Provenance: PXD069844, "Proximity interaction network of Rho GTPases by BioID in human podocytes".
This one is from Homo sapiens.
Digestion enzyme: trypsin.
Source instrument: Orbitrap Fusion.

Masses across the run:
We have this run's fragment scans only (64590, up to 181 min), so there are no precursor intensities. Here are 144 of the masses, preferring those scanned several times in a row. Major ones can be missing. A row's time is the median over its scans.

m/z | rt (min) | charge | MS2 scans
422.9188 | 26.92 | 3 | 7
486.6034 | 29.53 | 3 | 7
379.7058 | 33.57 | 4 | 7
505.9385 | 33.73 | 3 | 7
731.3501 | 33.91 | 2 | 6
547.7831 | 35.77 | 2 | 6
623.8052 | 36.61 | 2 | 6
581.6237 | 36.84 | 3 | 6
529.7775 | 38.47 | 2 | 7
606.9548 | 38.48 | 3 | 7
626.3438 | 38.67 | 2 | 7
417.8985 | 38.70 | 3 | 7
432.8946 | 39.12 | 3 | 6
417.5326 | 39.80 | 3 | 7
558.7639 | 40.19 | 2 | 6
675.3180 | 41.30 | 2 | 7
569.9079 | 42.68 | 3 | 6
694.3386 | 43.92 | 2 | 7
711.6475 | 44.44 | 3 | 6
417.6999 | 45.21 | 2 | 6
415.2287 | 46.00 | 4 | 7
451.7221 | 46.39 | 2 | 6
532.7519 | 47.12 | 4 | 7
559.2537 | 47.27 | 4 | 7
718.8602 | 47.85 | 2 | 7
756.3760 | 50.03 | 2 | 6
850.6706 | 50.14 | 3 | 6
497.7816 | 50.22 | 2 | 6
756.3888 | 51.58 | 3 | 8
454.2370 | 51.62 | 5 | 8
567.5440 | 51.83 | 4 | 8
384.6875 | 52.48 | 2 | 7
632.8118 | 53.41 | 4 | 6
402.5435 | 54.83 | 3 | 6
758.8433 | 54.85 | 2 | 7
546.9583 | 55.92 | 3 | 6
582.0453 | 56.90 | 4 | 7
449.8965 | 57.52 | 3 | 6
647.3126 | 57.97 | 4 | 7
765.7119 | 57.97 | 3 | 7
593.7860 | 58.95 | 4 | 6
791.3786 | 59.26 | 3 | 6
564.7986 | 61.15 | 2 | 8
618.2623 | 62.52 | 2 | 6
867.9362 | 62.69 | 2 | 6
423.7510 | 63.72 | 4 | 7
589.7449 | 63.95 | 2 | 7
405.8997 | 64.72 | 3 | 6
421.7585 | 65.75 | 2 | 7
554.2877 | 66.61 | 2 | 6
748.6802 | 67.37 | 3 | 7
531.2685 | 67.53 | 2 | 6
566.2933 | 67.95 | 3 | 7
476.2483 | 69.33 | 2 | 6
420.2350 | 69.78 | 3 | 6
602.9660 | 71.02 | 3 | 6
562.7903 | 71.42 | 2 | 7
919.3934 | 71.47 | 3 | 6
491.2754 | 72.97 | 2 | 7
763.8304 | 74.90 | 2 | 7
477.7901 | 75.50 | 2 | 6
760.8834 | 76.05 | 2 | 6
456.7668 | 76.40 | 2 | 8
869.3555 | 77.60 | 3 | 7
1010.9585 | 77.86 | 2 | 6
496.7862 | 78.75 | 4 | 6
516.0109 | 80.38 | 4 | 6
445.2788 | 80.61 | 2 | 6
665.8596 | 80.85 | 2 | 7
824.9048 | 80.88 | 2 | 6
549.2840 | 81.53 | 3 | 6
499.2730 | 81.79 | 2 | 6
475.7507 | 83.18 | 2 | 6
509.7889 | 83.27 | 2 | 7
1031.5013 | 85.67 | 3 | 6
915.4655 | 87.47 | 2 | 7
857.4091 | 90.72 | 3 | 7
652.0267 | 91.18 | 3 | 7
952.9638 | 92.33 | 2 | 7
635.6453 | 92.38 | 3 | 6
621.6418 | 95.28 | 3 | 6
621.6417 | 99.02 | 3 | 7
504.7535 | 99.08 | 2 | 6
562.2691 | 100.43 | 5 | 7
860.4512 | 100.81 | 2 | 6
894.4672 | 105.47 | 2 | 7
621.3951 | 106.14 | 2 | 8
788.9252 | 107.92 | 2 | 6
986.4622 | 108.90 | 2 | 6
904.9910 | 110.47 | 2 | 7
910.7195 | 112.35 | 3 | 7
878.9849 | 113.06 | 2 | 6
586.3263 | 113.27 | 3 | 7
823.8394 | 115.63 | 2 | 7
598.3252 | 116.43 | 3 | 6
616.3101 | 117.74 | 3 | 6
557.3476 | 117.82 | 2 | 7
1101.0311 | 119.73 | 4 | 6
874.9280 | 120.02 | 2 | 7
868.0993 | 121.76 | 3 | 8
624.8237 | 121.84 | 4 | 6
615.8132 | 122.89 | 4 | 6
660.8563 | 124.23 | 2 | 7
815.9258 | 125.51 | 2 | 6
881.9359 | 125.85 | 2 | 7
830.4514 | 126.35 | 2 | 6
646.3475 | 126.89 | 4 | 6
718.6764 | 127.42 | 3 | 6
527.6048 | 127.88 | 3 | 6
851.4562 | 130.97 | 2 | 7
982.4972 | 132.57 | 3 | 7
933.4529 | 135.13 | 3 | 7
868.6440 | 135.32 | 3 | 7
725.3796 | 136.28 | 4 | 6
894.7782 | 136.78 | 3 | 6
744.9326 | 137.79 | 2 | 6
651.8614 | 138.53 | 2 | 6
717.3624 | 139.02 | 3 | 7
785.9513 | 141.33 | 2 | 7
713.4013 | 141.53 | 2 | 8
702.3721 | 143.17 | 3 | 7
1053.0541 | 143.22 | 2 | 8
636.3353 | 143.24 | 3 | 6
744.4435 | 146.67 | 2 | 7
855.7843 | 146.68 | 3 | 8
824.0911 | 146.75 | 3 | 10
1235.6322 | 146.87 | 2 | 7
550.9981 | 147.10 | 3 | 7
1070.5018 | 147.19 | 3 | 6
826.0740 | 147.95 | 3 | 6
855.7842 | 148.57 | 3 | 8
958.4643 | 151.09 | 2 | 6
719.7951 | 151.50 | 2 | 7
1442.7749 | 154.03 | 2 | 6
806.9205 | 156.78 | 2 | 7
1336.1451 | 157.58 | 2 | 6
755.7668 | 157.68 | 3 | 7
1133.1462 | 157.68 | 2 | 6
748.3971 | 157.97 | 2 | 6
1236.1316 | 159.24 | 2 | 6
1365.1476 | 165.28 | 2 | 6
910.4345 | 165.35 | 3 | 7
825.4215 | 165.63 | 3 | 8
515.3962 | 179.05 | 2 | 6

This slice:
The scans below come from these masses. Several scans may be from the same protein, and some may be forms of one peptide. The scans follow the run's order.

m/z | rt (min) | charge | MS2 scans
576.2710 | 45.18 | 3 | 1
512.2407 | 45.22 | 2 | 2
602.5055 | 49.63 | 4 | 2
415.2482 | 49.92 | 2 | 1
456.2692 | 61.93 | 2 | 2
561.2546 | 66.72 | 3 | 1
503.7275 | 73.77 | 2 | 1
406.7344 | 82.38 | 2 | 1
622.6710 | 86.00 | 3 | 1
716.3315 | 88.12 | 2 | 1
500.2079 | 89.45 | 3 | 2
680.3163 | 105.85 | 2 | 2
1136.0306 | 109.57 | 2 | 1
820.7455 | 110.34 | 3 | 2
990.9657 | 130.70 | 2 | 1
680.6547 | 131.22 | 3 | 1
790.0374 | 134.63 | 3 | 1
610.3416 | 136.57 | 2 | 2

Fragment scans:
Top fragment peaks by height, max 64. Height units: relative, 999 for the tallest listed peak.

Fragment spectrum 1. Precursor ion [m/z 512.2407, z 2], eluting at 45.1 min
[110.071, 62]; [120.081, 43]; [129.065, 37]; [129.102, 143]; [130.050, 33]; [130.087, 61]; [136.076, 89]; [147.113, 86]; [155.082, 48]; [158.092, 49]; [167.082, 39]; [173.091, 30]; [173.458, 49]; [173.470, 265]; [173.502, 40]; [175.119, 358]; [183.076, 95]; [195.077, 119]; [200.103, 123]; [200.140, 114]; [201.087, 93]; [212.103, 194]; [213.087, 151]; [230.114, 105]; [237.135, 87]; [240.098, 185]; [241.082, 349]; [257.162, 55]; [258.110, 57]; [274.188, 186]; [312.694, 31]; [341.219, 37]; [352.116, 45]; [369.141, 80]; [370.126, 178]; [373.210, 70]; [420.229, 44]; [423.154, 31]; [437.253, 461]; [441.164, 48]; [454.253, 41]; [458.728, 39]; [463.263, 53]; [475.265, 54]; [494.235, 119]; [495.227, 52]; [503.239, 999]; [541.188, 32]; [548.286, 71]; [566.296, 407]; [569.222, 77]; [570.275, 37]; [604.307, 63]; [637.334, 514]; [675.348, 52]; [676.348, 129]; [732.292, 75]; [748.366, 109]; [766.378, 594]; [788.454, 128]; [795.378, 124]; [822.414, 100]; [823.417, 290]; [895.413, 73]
Fragment matches: 175.119 [y1] | 274.188 [y2] | 437.253 [y3] | 566.296 [y4] | 637.334 [y5] | 766.378 [y6] | 895.413 [y7] | 258.110 [b2] | 158.092 [y1-17] | 257.162 [y2-17] | 420.229 [y3-17] | 548.286 [y4-18] | 748.366 [y6-18] | 240.098 [b2-18] | 241.082 [b2-17] | 369.141 [b3-18] | 370.126 [b3-17] | 441.164 [b4-17] | 569.222 [b5-18] | 732.292 [b6-18] | 230.114 [a2] | 503.239 [precursor-18^2+] | 173.091 [int EA-28] | 183.076 [int EA-18] | 201.087 [int EA] | 136.076 [imm(Y)]
Candidates, best first: {"QEEAEYVR": "99%"}
Protein: Adapter molecule crk (CRK, P46108)
Likely also present: AQFAEATQR (2+), giving 200.103 [b2] | 475.265 [y4] | 604.307 [y5] | 675.348 [y6] | 822.414 [y7]

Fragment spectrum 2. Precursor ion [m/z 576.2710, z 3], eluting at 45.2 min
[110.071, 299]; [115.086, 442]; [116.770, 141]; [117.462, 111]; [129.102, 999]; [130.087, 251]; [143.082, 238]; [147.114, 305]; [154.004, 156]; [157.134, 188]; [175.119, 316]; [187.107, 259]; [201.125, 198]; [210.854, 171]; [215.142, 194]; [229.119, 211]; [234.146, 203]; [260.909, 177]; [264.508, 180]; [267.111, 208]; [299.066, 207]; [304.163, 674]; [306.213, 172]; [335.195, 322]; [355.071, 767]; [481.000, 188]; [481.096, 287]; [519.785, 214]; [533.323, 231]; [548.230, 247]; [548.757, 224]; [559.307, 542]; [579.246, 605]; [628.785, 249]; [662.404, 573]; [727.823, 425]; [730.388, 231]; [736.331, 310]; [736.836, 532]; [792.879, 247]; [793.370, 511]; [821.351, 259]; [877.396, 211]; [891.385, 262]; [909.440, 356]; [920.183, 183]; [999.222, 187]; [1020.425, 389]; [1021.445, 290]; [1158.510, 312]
Fragment matches: 175.119 [y1] | 304.163 [y2] | 548.230 [y4] | 891.385 [y8] | 1020.425 [y9] | 579.246 [y10^2+] | 628.785 [y11^2+] | 736.331 [y13^2+] | 792.879 [y14^2+] | 143.082 [b2] | 727.823 [y13-17^2+] | 115.086 [a2] | 110.071 [imm(H)] | 736.836 [y13^2+ 13C]
Candidates, best first: {"AALNTVHEANGTEDER": "99%"}
Protein: Isoform 2 of LIM and senescent cell antigen-like-containing domain protein 3 (LIMS3, P0CW19-2) (or a close relative)

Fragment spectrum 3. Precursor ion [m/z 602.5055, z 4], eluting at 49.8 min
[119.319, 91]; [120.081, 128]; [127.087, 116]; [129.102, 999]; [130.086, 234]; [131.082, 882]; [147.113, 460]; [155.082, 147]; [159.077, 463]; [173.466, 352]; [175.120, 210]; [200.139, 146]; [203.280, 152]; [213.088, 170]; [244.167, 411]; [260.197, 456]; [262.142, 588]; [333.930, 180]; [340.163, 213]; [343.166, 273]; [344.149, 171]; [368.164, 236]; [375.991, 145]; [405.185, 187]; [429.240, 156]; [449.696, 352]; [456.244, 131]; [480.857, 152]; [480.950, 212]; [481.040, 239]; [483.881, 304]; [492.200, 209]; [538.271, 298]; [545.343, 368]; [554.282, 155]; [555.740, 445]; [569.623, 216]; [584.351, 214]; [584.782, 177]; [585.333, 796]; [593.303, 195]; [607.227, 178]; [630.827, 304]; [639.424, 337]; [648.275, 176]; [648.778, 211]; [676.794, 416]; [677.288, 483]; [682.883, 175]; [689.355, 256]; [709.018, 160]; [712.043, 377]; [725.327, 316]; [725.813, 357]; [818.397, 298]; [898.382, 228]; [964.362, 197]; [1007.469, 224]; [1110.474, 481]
Fragment matches: none
Candidates, best first: unidentified

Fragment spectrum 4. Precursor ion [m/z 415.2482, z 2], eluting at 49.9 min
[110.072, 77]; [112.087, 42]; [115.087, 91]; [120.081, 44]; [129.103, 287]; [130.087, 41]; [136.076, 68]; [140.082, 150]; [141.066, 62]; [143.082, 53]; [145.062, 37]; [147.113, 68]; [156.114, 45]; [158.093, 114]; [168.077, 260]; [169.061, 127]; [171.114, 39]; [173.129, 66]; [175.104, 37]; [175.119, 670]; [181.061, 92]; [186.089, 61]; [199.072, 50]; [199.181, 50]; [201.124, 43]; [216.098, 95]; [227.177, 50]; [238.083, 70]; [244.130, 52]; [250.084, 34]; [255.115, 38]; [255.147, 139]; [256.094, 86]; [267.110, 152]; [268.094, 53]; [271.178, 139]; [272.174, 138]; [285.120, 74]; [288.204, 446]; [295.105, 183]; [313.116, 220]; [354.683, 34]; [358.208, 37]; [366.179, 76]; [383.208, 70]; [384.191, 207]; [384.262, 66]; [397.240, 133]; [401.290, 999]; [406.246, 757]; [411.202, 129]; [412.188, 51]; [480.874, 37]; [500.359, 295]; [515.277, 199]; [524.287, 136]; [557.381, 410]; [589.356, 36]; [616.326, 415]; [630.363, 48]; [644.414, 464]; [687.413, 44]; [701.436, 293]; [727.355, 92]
Fragment matches: 175.119 [y1] | 288.204 [y2] | 401.290 [y3] | 500.359 [y4] | 557.381 [y5] | 644.414 [y6] | 701.436 [y7] | 186.089 [b2] | 271.178 [y2-17] | 384.262 [y3-17] | 168.077 [b2-18] | 169.061 [b2-17] | 256.094 [b3-17] | 313.116 [b4-17] | 411.202 [b5-18] | 412.188 [b5-17] | 524.287 [b6-18] | 158.093 [a2] | 406.246 [precursor-18^2+] | 145.062 [int GS] | 199.181 [int IL-28] | 227.177 [int IL] | 244.130 [int SGV] | 112.087 [imm(R-17)]
Candidates, best first: {"QGSGVILR": "99%"}
Protein: Adapter molecule crk (CRK, P46108)

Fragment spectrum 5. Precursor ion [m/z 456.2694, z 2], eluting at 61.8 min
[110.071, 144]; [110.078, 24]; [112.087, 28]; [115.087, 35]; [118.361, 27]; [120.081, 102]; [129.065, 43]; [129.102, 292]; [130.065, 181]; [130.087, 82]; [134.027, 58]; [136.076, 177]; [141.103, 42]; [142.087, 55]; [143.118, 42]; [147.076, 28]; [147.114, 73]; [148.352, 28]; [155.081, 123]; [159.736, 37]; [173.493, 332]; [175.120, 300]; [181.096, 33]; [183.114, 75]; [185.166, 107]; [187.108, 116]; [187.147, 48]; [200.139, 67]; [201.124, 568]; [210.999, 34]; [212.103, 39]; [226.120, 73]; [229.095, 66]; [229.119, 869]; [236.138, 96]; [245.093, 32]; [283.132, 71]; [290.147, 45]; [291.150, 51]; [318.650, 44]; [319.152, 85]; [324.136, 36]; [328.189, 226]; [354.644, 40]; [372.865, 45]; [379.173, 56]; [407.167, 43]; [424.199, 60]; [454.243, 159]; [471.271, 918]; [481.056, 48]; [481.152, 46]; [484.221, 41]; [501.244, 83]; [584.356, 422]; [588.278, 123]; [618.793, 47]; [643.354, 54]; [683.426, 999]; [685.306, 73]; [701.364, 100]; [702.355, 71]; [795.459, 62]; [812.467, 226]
Fragment matches: 175.120 [y1] | 471.271 [y4] | 236.138 [y4^2+] | 584.356 [y5] | 683.426 [y6] | 812.467 [y7] | 229.119 [b2] | 328.189 [b3] | 454.243 [y4-17] | 201.124 [a2] | 226.120 [int PQ] | 112.087 [imm(R-17)]
Candidates, best first: {"VEVLPQAR": "99%"}
Protein: Cdc42 effector protein 1 (CDC42EP1, Q00587)

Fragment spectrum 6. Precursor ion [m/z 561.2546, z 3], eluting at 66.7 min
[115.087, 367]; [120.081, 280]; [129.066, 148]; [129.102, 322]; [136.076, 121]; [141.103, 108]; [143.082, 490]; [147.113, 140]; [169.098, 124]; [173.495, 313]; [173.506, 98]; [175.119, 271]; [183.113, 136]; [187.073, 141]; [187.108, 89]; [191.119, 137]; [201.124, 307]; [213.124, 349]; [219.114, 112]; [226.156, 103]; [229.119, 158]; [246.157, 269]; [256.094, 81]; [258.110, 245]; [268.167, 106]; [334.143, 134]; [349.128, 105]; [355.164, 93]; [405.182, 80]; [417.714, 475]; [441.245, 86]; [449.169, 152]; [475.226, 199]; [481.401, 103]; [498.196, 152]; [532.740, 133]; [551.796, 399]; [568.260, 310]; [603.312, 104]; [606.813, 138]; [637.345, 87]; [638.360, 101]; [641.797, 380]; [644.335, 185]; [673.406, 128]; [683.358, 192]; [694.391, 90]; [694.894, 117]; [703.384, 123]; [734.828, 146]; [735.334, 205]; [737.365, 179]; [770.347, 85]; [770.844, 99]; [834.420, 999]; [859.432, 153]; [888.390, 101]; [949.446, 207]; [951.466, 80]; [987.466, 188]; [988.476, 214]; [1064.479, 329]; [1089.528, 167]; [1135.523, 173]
Fragment matches: 175.119 [y1] | 737.365 [y6] | 834.420 [y7] | 417.714 [y7^2+] | 949.446 [y8] | 475.226 [y8^2+] | 1064.479 [y9] | 532.740 [y9^2+] | 1135.523 [y10] | 568.260 [y10^2+] | 641.797 [y11^2+] | 734.828 [y13^2+] | 770.347 [y14^2+] | 143.082 [b2] | 115.087 [a2] | 129.066 [int AG] | 169.098 [int SV-18] | 187.073 [int GE] | 187.108 [int SV] | 191.119 [int FA-28] | 219.114 [int FA] | 258.110 [int AGE] | 334.143 [int GEF] | 405.182 [int AGEF] | 449.169 [int FADD] | 120.081 [imm(F)] | 735.334 [y13^2+ 13C] | 770.844 [y14^2+ 13C]
Candidates, best first: {"AAAGEFADDPC(+58.01)SSVKR": "99%"}
Protein: Catenin alpha-1 (CTNNA1, P35221)

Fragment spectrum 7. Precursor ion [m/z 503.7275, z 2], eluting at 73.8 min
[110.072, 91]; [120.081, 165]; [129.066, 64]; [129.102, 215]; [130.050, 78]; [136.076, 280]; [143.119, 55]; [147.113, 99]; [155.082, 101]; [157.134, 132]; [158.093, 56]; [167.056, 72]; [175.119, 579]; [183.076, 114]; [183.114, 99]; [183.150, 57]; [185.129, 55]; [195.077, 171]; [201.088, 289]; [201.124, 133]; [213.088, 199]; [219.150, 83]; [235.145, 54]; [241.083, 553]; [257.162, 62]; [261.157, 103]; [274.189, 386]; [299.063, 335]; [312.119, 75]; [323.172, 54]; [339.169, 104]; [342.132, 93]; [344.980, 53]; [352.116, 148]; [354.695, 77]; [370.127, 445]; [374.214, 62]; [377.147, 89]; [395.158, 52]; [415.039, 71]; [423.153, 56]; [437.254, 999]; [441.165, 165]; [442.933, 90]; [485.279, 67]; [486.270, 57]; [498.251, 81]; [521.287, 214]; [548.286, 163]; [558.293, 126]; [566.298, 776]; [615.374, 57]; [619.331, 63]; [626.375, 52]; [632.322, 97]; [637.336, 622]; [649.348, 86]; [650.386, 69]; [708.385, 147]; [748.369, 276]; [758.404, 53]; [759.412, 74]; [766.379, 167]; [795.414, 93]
Against scan 1, the neutral mass is about 17.03 Da lighter. Recurring here: that scan's y1, y2, y3, y4, y5 and y6. Shifted by that mass: that scan's b2 to 241.083.
Fragment matches: 175.119 [y1] | 274.189 [y2] | 437.254 [y3] | 566.298 [y4] | 637.336 [y5] | 766.379 [y6] | 241.083 [b2] | 370.127 [b3] | 441.165 [b4] | 158.093 [y1-17] | 257.162 [y2-17] | 548.286 [y4-18] | 748.369 [y6-18] | 352.116 [b3-18] | 423.153 [b4-18] | 213.088 [a2] | 342.132 [a3] | 183.076 [int EA-18] | 201.088 [int EA] | 136.076 [imm(Y)]
Candidates, best first: {"(-17.03)-QEEAEYVR": "99%"}
Protein: Adapter molecule crk (CRK, P46108)

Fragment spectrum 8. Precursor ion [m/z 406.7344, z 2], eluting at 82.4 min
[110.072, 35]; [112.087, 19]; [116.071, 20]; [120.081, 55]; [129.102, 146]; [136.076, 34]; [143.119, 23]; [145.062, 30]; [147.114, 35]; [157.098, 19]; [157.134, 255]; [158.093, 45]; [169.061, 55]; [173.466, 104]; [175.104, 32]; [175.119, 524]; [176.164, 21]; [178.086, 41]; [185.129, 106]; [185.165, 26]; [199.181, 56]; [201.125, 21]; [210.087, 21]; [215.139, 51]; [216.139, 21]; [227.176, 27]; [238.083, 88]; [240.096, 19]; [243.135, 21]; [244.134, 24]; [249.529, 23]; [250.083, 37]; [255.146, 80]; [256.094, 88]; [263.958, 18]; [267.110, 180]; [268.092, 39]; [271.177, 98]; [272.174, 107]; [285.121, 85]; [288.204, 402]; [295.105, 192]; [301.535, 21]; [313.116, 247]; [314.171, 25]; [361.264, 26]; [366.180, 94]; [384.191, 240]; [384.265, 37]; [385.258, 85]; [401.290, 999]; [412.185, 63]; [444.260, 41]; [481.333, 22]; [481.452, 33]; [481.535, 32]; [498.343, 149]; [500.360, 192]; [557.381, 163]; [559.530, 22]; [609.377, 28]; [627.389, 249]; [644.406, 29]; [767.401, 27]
Relative to scan 4, this peptide measures about 17.03 Da lighter. Recurring here: that scan's y1, y2, y3, y4, y5 and y6. Shifted by that mass: scan 4's b2 to 169.061.
Fragment matches: 175.119 [y1] | 288.204 [y2] | 401.290 [y3] | 500.360 [y4] | 557.381 [y5] | 644.406 [y6] | 169.061 [b2] | 256.094 [b3] | 313.116 [b4] | 412.185 [b5] | 158.093 [y1-17] | 271.177 [y2-17] | 384.265 [y3-17] | 627.389 [y6-17] | 238.083 [b3-18] | 295.105 [b4-18] | 285.121 [a4] | 384.191 [a5] | 129.102 [int GV-28] | 145.062 [int GS] | 157.098 [int GV] | 199.181 [int IL-28] | 227.176 [int IL] | 112.087 [imm(R-17)]
Candidates, best first: {"(-17.03)-QGSGVILR": "99%"}
Protein: Adapter molecule crk (CRK, P46108)

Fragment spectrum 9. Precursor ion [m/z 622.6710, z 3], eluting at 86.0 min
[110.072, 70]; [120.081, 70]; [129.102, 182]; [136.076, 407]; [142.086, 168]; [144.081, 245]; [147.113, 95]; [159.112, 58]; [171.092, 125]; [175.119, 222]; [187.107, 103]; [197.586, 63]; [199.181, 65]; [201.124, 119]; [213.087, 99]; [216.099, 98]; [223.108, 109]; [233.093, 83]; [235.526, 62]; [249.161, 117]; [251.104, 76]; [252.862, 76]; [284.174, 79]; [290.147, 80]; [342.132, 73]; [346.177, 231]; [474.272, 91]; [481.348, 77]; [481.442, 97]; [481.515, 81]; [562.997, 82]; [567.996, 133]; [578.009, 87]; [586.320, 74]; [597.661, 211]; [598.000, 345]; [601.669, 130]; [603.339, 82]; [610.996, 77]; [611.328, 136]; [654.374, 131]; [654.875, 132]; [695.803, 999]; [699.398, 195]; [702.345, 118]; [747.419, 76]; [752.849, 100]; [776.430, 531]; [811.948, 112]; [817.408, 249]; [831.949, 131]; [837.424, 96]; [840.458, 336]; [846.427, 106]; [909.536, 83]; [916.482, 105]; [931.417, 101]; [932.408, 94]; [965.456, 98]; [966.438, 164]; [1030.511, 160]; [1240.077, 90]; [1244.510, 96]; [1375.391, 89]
Fragment matches: none
Candidates, best first: no reliable match

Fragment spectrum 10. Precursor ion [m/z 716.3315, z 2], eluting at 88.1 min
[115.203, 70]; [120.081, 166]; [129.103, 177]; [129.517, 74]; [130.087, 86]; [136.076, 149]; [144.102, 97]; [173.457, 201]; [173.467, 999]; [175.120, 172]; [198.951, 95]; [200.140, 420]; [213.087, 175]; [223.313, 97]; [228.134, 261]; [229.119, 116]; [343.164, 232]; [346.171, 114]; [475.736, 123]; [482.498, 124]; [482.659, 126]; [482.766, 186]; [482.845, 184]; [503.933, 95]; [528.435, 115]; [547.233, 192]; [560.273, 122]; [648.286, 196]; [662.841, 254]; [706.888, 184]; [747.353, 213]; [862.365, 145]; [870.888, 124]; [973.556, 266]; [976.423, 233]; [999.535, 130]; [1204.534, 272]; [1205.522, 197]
Fragment matches: 175.120 [y1] | 547.233 [y4] | 648.286 [y5] | 747.353 [y6] | 862.365 [y7] | 976.423 [y8] | 1204.534 [y10] | 228.134 [b2] | 343.164 [b3] | 200.140 [a2]
Candidates, best first: {"NIDINDVTPNC(+58.01)R": "99%"}
Protein: 26S proteasome regulatory subunit 8 (PSMC5, P62195)

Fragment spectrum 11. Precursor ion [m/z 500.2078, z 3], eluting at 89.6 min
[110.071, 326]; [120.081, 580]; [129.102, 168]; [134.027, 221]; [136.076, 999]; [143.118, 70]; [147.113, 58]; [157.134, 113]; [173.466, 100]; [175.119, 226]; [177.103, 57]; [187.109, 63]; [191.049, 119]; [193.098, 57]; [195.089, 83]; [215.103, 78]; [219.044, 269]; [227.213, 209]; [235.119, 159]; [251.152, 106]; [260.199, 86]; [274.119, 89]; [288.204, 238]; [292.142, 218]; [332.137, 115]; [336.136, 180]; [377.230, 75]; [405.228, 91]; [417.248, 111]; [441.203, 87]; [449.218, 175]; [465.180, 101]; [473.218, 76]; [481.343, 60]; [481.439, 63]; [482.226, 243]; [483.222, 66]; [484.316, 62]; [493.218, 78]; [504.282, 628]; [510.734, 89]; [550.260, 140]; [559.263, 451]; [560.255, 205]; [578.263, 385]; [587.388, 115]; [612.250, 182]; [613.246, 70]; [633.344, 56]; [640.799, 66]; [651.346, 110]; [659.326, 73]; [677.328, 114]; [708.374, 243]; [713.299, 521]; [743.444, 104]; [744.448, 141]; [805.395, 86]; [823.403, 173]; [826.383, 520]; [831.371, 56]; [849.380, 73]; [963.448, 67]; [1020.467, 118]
Fragment matches: 175.119 [y1] | 336.136 [y2] | 465.180 [y3] | 612.250 [y4] | 713.299 [y5] | 826.383 [y6] | 963.448 [y7] | 482.226 [y7^2+] | 1020.467 [y8] | 510.734 [y8^2+] | 559.263 [y9^2+] | 640.799 [y10^2+] | 219.044 [b2] | 473.218 [y7-18^2+] | 550.260 [y9-18^2+] | 134.027 [a1] | 191.049 [a2] | 195.089 [int GH] | 251.152 [int HL] | 292.142 [int PGH] | 405.228 [int PGHL] | 110.071 [imm(H)] | 120.081 [imm(F)] | 136.076 [imm(Y)]
Candidates, best first: {"C(+58.01)GYPGHLTFEC(+58.01)R": "99%"}
Protein: Protein SREK1IP1 (SREK1IP1, Q8N9Q2)

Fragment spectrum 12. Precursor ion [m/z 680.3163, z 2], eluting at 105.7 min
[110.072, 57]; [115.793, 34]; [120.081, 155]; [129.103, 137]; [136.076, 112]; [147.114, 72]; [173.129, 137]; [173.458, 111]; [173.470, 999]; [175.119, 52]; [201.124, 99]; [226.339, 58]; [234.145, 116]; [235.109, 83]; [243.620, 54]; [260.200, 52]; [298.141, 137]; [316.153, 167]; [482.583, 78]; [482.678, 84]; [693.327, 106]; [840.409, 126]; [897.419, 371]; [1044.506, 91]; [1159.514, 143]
Fragment matches: 147.114 [y1] | 234.145 [y2] | 693.327 [y6] | 897.419 [y8] | 1159.514 [y10] | 201.124 [b2] | 316.153 [b3] | 129.103 [y1-18] | 298.141 [b3-18] | 173.129 [a2] | 120.081 [imm(F)]
Candidates, best first: {"LSDFGFC(+58.01)AQVSK": "99%"}
Protein: Serine/threonine-protein kinase PAK 4 (PAK4, O96013) (or a close relative)

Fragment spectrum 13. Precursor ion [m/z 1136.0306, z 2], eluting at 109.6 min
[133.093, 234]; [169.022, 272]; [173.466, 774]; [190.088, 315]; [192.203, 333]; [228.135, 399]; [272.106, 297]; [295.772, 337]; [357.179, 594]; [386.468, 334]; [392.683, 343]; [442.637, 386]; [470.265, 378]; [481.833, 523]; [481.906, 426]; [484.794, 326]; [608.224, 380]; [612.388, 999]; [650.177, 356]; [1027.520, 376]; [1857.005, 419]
Fragment matches: 612.388 [y5] | 1027.520 [y9] | 228.135 [b2] | 357.179 [b3] | 470.265 [b4]
Candidates, best first: {"NIELIC(+58.01)QENEGENDPVLQR": "90%"}
Protein: Microtubule-associated protein RP/EB family member 1 (MAPRE1, Q15691)

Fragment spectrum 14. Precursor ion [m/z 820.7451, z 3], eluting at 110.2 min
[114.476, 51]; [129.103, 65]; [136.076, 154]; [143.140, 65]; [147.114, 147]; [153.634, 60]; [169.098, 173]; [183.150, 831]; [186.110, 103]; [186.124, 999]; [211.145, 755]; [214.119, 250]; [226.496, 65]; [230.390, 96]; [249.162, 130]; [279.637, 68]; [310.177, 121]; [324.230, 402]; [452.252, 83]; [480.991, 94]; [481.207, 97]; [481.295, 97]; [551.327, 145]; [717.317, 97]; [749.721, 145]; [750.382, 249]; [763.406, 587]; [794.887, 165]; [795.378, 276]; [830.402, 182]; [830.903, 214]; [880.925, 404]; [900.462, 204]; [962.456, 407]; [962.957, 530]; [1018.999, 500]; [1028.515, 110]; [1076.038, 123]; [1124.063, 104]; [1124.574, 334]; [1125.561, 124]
Fragment matches: 147.114 [y1] | 310.177 [y2] | 452.252 [y4] | 551.327 [y5] | 763.406 [y7] | 900.462 [y8] | 1028.515 [y9] | 794.887 [y14^2+] | 830.402 [y15^2+] | 880.925 [y16^2+] | 962.456 [y17^2+] | 1018.999 [y18^2+] | 1124.063 [y20^2+] | 214.119 [b2] | 1076.038 [b20^2+] | 129.103 [y1-18] | 1124.574 [y10-17] | 186.124 [a2] | 183.150 [int PI-28] | 211.145 [int PI] | 324.230 [int PIL] | 136.076 [imm(Y)] | 830.903 [y15^2+ 13C] | 962.957 [y17^2+ 13C]
Candidates, best first: {"NVPILYTASQAC(+58.01)LQHPDVAAYK": "99%"}
Protein: Catenin alpha-1 (CTNNA1, P35221)

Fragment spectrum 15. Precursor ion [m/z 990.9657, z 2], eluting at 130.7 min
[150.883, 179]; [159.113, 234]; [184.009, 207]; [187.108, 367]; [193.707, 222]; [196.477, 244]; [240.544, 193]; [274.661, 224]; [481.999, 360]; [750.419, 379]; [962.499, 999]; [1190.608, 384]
Fragment matches: 750.419 [y6] | 962.499 [y8] | 1190.608 [y10] | 187.108 [b2] | 159.113 [a2]
Candidates, best first: {"SVVC(+58.01)QESDLPDELLYGR": "90%"}
Protein: LanC-like protein 2 (LANCL2, Q9NS86)

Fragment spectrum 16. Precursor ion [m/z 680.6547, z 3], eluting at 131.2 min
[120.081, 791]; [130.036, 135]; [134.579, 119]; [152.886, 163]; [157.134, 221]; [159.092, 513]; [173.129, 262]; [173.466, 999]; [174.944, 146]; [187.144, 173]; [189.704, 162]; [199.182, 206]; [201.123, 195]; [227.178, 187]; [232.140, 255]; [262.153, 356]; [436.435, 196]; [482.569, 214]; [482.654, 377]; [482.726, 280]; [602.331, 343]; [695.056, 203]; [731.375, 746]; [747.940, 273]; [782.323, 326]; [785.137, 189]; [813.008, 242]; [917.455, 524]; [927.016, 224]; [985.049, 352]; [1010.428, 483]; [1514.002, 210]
Fragment matches: 232.140 [y2] | 602.331 [y5] | 731.375 [y6] | 917.455 [y7] | 782.323 [b7] | 1010.428 [b9] | 159.092 [imm(W)]
Candidates, best first: {"LHC(+58.01)PSDALDLWEEQLGR": "90%"}
Protein: PH and SEC7 domain-containing protein 4 (PSD4, Q8NDX1)

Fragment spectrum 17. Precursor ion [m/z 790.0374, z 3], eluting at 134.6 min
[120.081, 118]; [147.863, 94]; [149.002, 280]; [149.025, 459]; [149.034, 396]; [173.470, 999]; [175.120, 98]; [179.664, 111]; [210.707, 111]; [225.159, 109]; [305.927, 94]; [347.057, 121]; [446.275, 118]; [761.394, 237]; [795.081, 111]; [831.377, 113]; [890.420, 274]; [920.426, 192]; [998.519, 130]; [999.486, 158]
Fragment matches: 175.120 [y1] | 446.275 [y4] | 890.420 [y8] | 920.426 [b9] | 831.377 [b8-18]
Candidates, best first: {"LAYTDDLGAVGGAC(+58.01)LEDEASALR": "60%", "none of these": "40%"}
Protein: WD repeat domain phosphoinositide-interacting protein 2 (WIPI2, Q9Y4P8), if the peptide is right

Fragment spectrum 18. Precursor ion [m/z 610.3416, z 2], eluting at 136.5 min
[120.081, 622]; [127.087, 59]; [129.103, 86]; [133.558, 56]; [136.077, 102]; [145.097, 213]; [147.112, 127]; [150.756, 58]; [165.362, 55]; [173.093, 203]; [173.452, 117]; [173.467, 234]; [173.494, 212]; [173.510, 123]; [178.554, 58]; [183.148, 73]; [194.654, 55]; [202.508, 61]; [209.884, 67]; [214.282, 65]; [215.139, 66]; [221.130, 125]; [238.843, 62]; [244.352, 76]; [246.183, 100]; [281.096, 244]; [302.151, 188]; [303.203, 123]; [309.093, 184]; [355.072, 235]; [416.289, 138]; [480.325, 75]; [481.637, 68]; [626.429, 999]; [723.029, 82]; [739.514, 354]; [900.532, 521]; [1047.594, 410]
Fragment matches: 147.112 [y1] | 246.183 [y2] | 303.203 [y3] | 416.289 [y4] | 626.429 [y6] | 739.514 [y7] | 900.532 [y8] | 1047.594 [y9] | 173.093 [b2] | 129.103 [y1-18] | 302.151 [b3-18] | 145.097 [a2] | 281.096 [int FC(+58.01)-28] | 309.093 [int FC(+58.01)] | 120.081 [imm(F)]
Candidates, best first: {"ATFC(+58.01)LPILGVK": "99%"}
Protein: Ribosome biogenesis protein NSA2 homolog (NSA2, O95478)

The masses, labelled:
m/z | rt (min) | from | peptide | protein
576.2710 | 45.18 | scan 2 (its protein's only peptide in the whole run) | AALNTVHEANGTEDER | LIMS3 (or a close relative) (rests on one peptide)
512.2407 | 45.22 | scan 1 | QEEAEYVR | CRK
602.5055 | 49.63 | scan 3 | unassigned | -
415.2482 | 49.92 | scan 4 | QGSGVILR | CRK
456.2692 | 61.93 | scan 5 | VEVLPQAR | CDC42EP1
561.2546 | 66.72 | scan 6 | AAAGEFADDPC(+58.01)SSVKR | CTNNA1
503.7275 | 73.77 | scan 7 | (-17.03)-QEEAEYVR | CRK
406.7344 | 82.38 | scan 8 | (-17.03)-QGSGVILR | CRK
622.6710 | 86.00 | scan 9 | unassigned | -
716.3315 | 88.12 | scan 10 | NIDINDVTPNC(+58.01)R | PSMC5
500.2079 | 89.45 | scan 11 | C(+58.01)GYPGHLTFEC(+58.01)R | SREK1IP1
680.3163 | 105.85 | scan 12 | LSDFGFC(+58.01)AQVSK | PAK4 (or a close relative)
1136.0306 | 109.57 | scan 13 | NIELIC(+58.01)QENEGENDPVLQR | MAPRE1
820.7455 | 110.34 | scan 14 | NVPILYTASQAC(+58.01)LQHPDVAAYK | CTNNA1
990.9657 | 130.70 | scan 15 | SVVC(+58.01)QESDLPDELLYGR | LANCL2
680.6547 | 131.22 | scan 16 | LHC(+58.01)PSDALDLWEEQLGR | PSD4
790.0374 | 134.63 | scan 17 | LAYTDDLGAVGGAC(+58.01)LEDEASALR (uncertain) | WIPI2, if the peptide is right
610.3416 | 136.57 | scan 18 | ATFC(+58.01)LPILGVK | NSA2

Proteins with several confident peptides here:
- Scans 1, 4, 7 and 8: 2 peptides of Adapter molecule crk (CRK, P46108). These scans cover residues 123-138 of its 304 residues.
- Scans 6 and 14: 2 peptides of Catenin alpha-1 (CTNNA1, P35221). These scans cover residues 106-121 and 217-238 of its 906 residues.